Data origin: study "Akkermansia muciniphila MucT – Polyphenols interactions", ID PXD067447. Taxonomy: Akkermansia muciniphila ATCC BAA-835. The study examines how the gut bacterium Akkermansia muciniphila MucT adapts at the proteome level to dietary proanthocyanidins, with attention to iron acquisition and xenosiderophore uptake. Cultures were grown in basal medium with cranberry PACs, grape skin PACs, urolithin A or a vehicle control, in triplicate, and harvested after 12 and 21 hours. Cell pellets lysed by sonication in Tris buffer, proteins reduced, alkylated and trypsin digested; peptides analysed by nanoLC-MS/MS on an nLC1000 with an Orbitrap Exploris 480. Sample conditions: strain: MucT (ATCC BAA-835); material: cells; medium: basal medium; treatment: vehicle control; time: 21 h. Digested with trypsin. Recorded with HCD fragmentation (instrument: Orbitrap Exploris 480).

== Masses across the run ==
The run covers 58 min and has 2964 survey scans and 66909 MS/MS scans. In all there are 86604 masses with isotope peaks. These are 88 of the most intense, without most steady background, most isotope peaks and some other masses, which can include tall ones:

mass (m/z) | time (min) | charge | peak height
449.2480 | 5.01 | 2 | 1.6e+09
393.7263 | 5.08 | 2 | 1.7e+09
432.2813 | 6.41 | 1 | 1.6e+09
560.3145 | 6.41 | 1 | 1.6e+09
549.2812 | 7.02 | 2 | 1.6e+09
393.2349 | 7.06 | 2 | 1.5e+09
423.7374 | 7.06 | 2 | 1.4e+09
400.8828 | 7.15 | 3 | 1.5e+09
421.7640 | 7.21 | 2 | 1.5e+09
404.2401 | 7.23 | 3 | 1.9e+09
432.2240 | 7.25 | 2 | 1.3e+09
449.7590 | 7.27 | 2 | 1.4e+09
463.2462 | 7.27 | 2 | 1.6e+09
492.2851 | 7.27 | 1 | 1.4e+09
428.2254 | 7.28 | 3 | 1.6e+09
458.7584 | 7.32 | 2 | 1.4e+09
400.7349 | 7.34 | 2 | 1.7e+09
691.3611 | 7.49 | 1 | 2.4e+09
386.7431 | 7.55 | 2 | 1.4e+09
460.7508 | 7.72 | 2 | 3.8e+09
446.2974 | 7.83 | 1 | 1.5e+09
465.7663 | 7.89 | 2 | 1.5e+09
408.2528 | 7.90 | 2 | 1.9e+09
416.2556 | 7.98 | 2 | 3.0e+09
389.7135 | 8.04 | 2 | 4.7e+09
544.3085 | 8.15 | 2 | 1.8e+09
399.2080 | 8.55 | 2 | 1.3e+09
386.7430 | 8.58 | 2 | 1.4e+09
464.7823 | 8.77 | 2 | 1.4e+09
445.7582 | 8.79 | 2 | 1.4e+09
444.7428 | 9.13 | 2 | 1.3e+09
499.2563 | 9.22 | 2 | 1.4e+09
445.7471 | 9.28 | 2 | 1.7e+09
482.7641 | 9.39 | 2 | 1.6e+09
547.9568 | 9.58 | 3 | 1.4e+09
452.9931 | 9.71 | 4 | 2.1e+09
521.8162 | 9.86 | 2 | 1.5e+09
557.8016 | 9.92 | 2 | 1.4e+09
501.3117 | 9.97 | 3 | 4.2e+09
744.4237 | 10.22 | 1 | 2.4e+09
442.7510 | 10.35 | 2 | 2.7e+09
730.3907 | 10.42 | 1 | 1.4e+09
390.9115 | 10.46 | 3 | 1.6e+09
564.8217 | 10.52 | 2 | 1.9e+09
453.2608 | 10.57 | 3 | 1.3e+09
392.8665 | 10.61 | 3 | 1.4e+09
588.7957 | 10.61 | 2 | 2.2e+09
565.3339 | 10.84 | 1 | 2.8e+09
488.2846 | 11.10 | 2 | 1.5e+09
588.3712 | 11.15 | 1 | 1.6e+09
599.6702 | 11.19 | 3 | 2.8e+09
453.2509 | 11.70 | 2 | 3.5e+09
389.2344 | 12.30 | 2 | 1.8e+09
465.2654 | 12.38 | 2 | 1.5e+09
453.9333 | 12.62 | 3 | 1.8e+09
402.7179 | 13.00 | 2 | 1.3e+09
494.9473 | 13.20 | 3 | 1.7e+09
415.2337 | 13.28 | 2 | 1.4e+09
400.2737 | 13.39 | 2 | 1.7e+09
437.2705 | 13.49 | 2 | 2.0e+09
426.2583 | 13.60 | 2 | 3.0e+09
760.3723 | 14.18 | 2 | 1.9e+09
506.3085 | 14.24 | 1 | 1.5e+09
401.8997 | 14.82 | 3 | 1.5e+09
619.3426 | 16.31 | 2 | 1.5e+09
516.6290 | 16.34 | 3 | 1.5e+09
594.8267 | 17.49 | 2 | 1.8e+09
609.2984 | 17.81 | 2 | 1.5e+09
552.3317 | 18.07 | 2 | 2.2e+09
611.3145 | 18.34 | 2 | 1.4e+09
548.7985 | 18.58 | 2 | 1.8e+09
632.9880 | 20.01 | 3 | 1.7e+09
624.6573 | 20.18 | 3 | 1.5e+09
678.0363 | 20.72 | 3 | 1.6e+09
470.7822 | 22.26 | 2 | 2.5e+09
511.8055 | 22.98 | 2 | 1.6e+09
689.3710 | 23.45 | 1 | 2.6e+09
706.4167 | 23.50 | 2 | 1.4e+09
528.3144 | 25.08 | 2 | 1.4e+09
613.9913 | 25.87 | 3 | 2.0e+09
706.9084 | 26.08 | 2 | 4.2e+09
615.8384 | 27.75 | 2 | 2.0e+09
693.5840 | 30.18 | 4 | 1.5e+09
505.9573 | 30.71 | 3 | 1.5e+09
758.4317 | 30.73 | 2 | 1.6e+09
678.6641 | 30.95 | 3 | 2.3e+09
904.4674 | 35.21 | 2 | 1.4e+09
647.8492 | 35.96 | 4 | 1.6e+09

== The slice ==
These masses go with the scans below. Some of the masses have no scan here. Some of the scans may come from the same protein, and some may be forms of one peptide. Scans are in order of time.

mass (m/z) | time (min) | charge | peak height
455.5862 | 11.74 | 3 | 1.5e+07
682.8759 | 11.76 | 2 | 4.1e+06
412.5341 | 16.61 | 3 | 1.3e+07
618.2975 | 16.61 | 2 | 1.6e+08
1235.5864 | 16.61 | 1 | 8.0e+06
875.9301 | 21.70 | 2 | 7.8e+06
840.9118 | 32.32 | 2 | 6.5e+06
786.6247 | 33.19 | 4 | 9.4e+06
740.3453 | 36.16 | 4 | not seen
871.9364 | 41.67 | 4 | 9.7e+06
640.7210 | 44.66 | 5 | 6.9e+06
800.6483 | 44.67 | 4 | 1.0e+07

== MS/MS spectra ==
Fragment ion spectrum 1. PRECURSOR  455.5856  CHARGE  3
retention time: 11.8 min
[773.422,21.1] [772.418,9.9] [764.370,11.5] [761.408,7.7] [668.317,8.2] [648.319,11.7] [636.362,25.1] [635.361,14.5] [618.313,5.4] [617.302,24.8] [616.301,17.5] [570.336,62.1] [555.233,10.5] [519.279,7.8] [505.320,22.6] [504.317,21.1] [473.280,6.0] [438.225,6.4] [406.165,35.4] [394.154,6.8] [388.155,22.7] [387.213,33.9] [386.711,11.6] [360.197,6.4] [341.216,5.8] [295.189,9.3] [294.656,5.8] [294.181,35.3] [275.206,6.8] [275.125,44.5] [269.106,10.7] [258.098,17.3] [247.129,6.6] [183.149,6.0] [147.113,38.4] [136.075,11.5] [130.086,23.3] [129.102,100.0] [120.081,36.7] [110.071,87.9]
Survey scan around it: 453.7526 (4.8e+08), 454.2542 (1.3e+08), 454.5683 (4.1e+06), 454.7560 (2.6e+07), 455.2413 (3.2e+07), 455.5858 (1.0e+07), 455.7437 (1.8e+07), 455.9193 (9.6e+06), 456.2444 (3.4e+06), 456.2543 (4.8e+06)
Ion assignments: y1-18 (129.102) | y1 (147.113) | y1-17 (130.086) | y5 (648.319) | immonium Y (136.075) | y4 (519.279) | y6 (761.408) | y2 (275.206)
Rank 1: AKLYQIEEDKK
How sure: 90%
Source protein: Peptide chain release factor 2 (prfB, A0A2N8II65)
Likely interfering peptide: HHMPIFK [z=2] - b2 (275.125) | y2 (294.181) | b3 (406.165) | y4 (504.317) | b5 (616.301) | y5 (635.361) | y6 (772.418)

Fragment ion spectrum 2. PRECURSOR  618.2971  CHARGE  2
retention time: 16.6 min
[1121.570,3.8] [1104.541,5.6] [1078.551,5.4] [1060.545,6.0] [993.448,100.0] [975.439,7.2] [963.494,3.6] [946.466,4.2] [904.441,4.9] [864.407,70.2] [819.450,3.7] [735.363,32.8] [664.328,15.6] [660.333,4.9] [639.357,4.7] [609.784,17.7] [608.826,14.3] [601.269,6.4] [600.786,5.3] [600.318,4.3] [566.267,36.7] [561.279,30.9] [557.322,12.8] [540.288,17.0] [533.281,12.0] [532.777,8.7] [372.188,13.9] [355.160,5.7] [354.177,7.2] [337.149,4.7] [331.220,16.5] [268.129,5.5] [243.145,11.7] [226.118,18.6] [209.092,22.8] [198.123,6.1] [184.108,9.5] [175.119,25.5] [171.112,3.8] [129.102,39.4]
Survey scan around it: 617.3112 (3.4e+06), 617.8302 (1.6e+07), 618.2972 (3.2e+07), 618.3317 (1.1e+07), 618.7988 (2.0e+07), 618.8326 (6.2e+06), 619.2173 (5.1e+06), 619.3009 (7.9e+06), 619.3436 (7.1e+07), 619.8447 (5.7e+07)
Ion assignments: y8 (993.448) | y7 (864.407) | y6 (735.363) | y9^2 (561.279) | y1 (175.119) | b2-17 (226.118) | prec-17^2 (609.784) | y5 (664.328) | b3 (372.188) | y4 (533.281) | b2 (243.145) | y8-18 (975.439) | b3-18 (354.177) | b3-17 (355.160)
Rank 1: NKEEAMNMLR
How sure: 99%
Source protein: Peptide chain release factor 2 (prfB, A0A2N8II65)

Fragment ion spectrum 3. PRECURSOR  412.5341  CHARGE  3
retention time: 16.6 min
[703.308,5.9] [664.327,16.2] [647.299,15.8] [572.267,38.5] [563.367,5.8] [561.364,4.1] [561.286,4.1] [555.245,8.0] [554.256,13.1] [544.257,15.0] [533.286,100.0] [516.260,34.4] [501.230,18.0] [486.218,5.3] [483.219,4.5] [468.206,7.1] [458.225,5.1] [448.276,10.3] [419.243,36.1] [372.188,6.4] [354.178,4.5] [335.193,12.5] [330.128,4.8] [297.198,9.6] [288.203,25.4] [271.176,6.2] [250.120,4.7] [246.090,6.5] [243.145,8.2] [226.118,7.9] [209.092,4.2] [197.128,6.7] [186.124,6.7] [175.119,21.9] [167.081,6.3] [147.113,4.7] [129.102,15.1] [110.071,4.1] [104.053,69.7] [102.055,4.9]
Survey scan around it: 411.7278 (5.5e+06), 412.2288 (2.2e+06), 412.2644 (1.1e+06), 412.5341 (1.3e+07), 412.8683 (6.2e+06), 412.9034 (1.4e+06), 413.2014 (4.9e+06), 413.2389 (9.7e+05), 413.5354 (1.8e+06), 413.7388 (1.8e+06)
The same neutral mass as scan 2, at another charge and at about the same time. Recurring here: that scan's b2, b3, y1, y4 and y5.
Ion assignments: y4 (533.286) | immonium M (104.053) | b5 (572.267) | y3 (419.243) | y4-17 (516.260) | y2 (288.203) | y1 (175.119) | b4 (501.230) | y5 (664.327) | y5-17 (647.299) | b5-18 (554.256) | b2 (243.145) | b5-17 (555.245) | b2-17 (226.118) | int. MN (246.090) | b3 (372.188) | y2-17 (271.176) | b6 (703.308) | int. KEEA (458.225) | immonium E (102.055) | int. EEA (330.128) | b4-18 (483.219) | b3-18 (354.178)
Rank 1: NKEEAMNMLR
How sure: 99%
Source protein: Peptide chain release factor 2 (prfB, A0A2N8II65)

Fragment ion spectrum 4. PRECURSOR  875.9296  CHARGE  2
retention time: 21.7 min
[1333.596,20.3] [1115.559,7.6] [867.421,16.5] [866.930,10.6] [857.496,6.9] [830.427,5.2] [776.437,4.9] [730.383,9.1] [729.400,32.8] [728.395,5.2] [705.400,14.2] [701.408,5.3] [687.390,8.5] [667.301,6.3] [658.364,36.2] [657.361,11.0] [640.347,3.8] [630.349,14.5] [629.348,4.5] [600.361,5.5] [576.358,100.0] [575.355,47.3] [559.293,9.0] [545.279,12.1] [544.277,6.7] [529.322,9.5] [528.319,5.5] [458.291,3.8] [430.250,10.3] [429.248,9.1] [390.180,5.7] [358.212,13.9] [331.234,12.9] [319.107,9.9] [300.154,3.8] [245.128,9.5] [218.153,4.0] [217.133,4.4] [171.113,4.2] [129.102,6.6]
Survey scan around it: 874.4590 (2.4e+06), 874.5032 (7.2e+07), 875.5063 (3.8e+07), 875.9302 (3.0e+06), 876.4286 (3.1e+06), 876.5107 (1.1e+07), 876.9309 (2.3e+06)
Ion assignments: prec-17^2 (867.421) | prec-18^2 (866.930) | y10 (1115.559) | y7 (830.427)
Rank 1: QYSEKGDIGWGNQIR
How sure: 60%
Source protein: Peptide chain release factor 2 (prfB, A0A2N8II65), if the peptide is right

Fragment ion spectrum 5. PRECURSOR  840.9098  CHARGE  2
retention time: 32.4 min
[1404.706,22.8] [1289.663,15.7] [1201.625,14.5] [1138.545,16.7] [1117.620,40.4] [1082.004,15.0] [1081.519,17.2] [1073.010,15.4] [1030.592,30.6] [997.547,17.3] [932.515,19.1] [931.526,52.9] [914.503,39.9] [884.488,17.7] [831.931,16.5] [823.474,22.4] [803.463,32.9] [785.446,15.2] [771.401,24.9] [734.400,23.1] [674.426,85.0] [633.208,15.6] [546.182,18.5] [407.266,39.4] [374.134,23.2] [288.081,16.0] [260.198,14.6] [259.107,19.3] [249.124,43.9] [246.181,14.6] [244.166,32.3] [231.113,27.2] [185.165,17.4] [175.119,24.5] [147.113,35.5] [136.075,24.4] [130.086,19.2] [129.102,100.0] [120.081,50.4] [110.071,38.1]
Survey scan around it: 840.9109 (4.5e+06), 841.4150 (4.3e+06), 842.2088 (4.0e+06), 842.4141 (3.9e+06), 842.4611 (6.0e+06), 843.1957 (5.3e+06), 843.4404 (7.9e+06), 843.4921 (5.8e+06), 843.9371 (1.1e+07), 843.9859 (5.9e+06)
Ion assignments: y1-18 (129.102) | y6 (674.426) | y8 (931.526) | immonium F (120.081) | a2 (249.124) | y10 (1117.620) | y8-17 (914.503) | y3 (407.266) | y1 (147.113) | y7 (803.463) | y9 (1030.592) | b3-18 (374.134) | y13 (1404.706) | b2-18 (259.107) | y1-17 (130.086) | b5-18 (546.182) | int. DGD (288.081) | y12 (1289.663) | b6-18 (633.208) | y7-18 (785.446) | y2 (260.198)
Rank 1: EFDGDSVQEPAVFLK
How sure: 99%
Source protein: 5-oxopent-3-ene-1,2,5-tricarboxylate decarboxylase (Amuc_0064, B2ULC0)

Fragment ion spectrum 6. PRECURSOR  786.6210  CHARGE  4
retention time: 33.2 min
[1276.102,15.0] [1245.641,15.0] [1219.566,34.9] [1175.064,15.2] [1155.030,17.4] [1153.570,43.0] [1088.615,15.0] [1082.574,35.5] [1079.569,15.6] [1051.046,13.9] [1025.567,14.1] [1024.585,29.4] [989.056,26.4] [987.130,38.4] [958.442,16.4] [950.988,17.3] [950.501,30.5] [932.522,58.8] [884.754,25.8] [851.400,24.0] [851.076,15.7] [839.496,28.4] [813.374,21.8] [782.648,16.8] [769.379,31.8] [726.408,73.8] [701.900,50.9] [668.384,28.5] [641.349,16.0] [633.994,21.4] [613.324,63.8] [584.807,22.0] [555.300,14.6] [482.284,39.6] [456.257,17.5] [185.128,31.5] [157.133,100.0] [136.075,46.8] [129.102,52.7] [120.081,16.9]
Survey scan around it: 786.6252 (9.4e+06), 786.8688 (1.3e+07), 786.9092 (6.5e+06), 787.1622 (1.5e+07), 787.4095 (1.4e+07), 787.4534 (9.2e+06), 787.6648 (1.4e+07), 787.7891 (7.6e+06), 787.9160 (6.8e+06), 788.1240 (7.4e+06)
Ion assignments: a2 (157.133) | y1-18 (129.102) | immonium Y (136.075) | y26^3 (987.130) | y21^2 (1219.566) | b2 (185.128) | y23^3 (884.754) | y21^3 (813.374) | y22^3 (851.076) | y22^2 (1276.102)
Rank 1: AISGYTLMCDYSERANQLEHGGQWTKGK
How sure: 60%
Source protein: 5-oxopent-3-ene-1,2,5-tricarboxylate decarboxylase (Amuc_0064, B2ULC0), if the peptide is right
Likely interfering peptide: RGQVNLKDAADIKNNFDYGGEILMGHLR [z=4] - y4 (482.284) | b5 (555.300) | y5 (613.324) | b6 (668.384) | y6 (726.408) | y7 (839.496) | y9 (1025.567)

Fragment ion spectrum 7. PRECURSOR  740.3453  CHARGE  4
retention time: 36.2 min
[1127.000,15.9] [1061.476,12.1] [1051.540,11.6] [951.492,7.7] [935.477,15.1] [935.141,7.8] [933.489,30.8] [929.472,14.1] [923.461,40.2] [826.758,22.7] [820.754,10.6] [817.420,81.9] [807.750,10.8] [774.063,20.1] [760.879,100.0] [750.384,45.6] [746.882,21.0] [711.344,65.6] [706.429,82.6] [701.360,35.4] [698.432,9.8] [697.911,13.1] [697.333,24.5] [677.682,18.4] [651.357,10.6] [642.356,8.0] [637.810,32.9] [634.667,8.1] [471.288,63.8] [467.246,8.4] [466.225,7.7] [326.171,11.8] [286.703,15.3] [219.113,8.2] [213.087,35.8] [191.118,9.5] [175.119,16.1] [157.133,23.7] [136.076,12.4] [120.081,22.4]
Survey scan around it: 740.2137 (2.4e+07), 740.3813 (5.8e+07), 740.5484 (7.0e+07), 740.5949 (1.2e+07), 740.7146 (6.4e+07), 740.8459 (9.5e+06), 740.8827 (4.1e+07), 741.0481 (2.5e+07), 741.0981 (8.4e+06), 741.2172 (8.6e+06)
Ion assignments: a2 (157.133) | y19^2 (1127.000) | immonium Y (136.076) | y18^2 (1061.476)
Rank 1: AISGYTLMCDYSERANQLEHGGQWTK
How sure: 60%
Source protein: 5-oxopent-3-ene-1,2,5-tricarboxylate decarboxylase (Amuc_0064, B2ULC0), if the peptide is right

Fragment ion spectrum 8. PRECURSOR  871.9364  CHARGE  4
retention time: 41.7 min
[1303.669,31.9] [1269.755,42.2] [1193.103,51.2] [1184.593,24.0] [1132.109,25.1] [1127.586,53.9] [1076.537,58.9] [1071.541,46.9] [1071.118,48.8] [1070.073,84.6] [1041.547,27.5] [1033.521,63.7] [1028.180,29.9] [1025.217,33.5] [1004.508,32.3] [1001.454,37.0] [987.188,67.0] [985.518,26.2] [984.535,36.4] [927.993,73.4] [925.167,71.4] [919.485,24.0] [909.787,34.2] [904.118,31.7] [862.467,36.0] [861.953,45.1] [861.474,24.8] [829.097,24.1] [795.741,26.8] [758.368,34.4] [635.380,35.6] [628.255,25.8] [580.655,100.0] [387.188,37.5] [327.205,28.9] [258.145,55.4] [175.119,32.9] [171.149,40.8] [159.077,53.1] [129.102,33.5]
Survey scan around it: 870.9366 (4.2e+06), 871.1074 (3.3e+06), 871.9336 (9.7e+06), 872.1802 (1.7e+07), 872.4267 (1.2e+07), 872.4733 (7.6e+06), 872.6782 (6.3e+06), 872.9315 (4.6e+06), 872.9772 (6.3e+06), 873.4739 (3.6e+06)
Ion assignments: y14^3 (580.655) | y18^2 (1070.073) | y15^2 (927.993) | y27^3 (1033.521) | y28^3 (1076.537) | b3 (258.145) | y19^2 (1127.586) | b2 (159.077) | y20^2 (1193.103) | b4 (387.188) | b10 (1001.454) | y16^2 (984.535) | b8 (758.368) | y23^3 (909.787) | y1 (175.119) | y26^3 (1004.508) | y17^2 (1041.547) | y20^3 (795.741) | b7-17 (628.255) | y14-18^2 (861.474) | y15-17^2 (919.485) | y20-17^2 (1184.593)
Rank 1: TGVESGNIQDVMDGNLDPFIEAMLRGHKRER
How sure: 90%
Source protein: Peptide chain release factor 2 (prfB, A0A2N8II65)

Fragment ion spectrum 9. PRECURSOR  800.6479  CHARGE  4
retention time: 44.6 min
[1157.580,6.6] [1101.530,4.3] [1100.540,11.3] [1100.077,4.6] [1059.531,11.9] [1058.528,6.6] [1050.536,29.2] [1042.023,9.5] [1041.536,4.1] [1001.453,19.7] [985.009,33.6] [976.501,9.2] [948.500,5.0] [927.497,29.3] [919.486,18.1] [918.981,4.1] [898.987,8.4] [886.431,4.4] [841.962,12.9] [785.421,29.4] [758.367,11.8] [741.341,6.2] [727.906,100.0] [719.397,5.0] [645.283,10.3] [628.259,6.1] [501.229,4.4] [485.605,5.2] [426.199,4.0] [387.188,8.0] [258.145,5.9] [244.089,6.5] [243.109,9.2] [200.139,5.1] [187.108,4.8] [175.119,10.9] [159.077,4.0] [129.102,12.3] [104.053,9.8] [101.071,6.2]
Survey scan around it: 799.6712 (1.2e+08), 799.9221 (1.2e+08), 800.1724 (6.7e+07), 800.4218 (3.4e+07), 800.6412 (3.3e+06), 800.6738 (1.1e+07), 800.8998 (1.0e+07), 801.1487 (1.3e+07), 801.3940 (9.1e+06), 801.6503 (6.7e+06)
Compared with scan 8, this peptide measures about 285.15 Da lighter. Recurring here: scan 8's b2, b3, b4, b8, b10 and y1. Moved by the same mass, divided by the ion's charge: scan 8's y14^3 to 485.605 (y12^3 here), y15^2 to 785.421 (y13^2 here), y16^2 to 841.962 (y14^2 here), y17^2 to 898.987 (y15^2 here), y18^2 to 927.497 (y16^2 here).
Ion assignments: y12^2 (727.906) | y17^2 (985.009) | y13^2 (785.421) | y16^2 (927.497) | y18^2 (1050.536) | b10 (1001.453) | y14^2 (841.962) | b8 (758.367) | y1 (175.119) | b7 (645.283) | immonium M (104.053) | y18-17^2 (1042.023) | y17-17^2 (976.501) | y15^2 (898.987) | b4 (387.188) | y20^2 (1157.580) | immonium Q (101.071) | b8-17 (741.341) | b7-17 (628.259) | b3 (258.145) | y12^3 (485.605) | y12-17^2 (719.397) | b9 (886.431) | y16-17^2 (918.981) | b2 (159.077)
Rank 1: TGVESGNIQDVMDGNLDPFIEAMLRGHKR
How sure: 99%
Source protein: Peptide chain release factor 2 (prfB, A0A2N8II65)

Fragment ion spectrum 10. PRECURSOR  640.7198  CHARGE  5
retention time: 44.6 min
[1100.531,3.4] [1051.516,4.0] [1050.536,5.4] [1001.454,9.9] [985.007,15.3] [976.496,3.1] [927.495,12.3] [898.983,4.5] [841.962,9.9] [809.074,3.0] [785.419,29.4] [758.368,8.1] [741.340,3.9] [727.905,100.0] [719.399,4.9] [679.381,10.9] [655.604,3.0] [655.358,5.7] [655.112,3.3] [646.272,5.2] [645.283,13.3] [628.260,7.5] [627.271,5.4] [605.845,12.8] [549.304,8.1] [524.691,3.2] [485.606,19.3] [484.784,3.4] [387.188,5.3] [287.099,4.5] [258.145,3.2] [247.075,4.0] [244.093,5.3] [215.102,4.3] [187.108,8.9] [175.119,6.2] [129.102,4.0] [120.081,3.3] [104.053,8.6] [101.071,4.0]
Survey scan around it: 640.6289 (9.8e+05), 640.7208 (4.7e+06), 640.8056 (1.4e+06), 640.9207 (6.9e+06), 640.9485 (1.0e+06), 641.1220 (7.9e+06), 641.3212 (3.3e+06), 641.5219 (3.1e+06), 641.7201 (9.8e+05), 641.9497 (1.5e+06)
Same neutral mass as scan 9, at another charge and at about the same time. Recurring here: scan 9's y12^2, y12^3, y13^2, y14^2, y15^2, y16^2, y17^2 and y18^2.
Ion assignments: y12^2 (727.905) | y13^2 (785.419) | y12^3 (485.606) | y17^2 (985.007) | b7 (645.283) | y10^2 (605.845) | y16^2 (927.495) | y11^2 (679.381) | y14^2 (841.962) | b10 (1001.454) | int. DV-28 (187.108) | immonium M (104.053) | b8 (758.368) | y9^2 (549.304) | b7-17 (628.260) | y1 (175.119) | y18^2 (1050.536) | b7-18 (627.271) | int. QD (244.093) | b4 (387.188) | y12-17^2 (719.399) | int. DGN (287.099) | y15^2 (898.983) | int. DV (215.102) | int. MD (247.075) | immonium Q (101.071) | b8-17 (741.340) | y8^2 (484.784) | b11 (1100.531) | immonium F (120.081) | b3 (258.145) | y17-17^2 (976.496)
Rank 1: TGVESGNIQDVMDGNLDPFIEAMLRGHKR
How sure: 99%
Source protein: Peptide chain release factor 2 (prfB, A0A2N8II65)

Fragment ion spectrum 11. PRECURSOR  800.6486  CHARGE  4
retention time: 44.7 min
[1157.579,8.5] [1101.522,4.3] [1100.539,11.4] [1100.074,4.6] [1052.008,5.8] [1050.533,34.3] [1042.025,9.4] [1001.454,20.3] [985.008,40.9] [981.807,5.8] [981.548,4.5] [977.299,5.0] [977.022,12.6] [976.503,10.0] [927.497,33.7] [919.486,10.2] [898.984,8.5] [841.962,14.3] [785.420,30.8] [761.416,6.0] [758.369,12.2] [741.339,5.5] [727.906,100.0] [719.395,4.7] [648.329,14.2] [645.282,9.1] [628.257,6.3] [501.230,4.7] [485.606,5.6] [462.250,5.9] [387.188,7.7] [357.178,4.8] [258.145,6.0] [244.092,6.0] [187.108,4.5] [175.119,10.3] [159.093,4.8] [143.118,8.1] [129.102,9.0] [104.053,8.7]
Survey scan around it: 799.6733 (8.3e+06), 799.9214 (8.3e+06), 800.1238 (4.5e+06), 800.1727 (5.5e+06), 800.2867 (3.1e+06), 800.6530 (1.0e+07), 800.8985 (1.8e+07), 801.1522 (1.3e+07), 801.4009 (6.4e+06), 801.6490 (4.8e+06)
Same neutral mass as scan 10, in a different charge state and at about the same time. Shared peaks include scan 10's y12^2, y12^3, y13^2, y14^2, y15^2, y16^2, y17^2 and y18^2.
Ion assignments: y12^2 (727.906) | y17^2 (985.008) | y18^2 (1050.533) | y16^2 (927.497) | y13^2 (785.420) | b10 (1001.454) | y14^2 (841.962) | b8 (758.369) | y1 (175.119) | y17-17^2 (976.503) | y18-17^2 (1042.025) | b7 (645.282) | immonium M (104.053) | y15^2 (898.984) | y20^2 (1157.579) | b4 (387.188) | b7-17 (628.257) | b3 (258.145) | int. QD (244.092) | y12^3 (485.606) | b8-17 (741.339) | int. IQD (357.178) | y12-17^2 (719.395)
Rank 1: TGVESGNIQDVMDGNLDPFIEAMLRGHKR
How sure: 99%
Source protein: Peptide chain release factor 2 (prfB, A0A2N8II65)

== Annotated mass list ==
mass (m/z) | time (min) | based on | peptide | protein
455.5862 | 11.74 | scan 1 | AKLYQIEEDKK | prfB
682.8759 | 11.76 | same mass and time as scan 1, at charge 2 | AKLYQIEEDKK | prfB
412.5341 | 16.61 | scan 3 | NKEEAMNMLR | prfB
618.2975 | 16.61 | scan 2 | NKEEAMNMLR | prfB
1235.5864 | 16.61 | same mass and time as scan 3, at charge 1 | NKEEAMNMLR | prfB
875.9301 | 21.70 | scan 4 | QYSEKGDIGWGNQIR (uncertain) | prfB, if the peptide is right
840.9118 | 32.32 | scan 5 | EFDGDSVQEPAVFLK | 5-oxopent-3-ene-1,2,5-tricarboxylate decarboxylase (B2ULC0)
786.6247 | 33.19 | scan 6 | AISGYTLMCDYSERANQLEHGGQWTKGK (uncertain) | 5-oxopent-3-ene-1,2,5-tricarboxylate decarboxylase (B2ULC0), if the peptide is right
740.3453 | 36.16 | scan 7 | AISGYTLMCDYSERANQLEHGGQWTK (uncertain) | 5-oxopent-3-ene-1,2,5-tricarboxylate decarboxylase (B2ULC0), if the peptide is right
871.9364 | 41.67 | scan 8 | TGVESGNIQDVMDGNLDPFIEAMLRGHKRER | prfB
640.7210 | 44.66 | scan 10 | TGVESGNIQDVMDGNLDPFIEAMLRGHKR | prfB
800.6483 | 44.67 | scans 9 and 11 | TGVESGNIQDVMDGNLDPFIEAMLRGHKR | prfB

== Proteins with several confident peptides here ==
- Scans 1, 2, 3, 8, 9, 10 and 11: 4 peptides of Peptide chain release factor 2 (prfB, A0A2N8II65). These scans cover residues 281-301 and 337-367 of its 367 residues. Scan 4 may belong here too.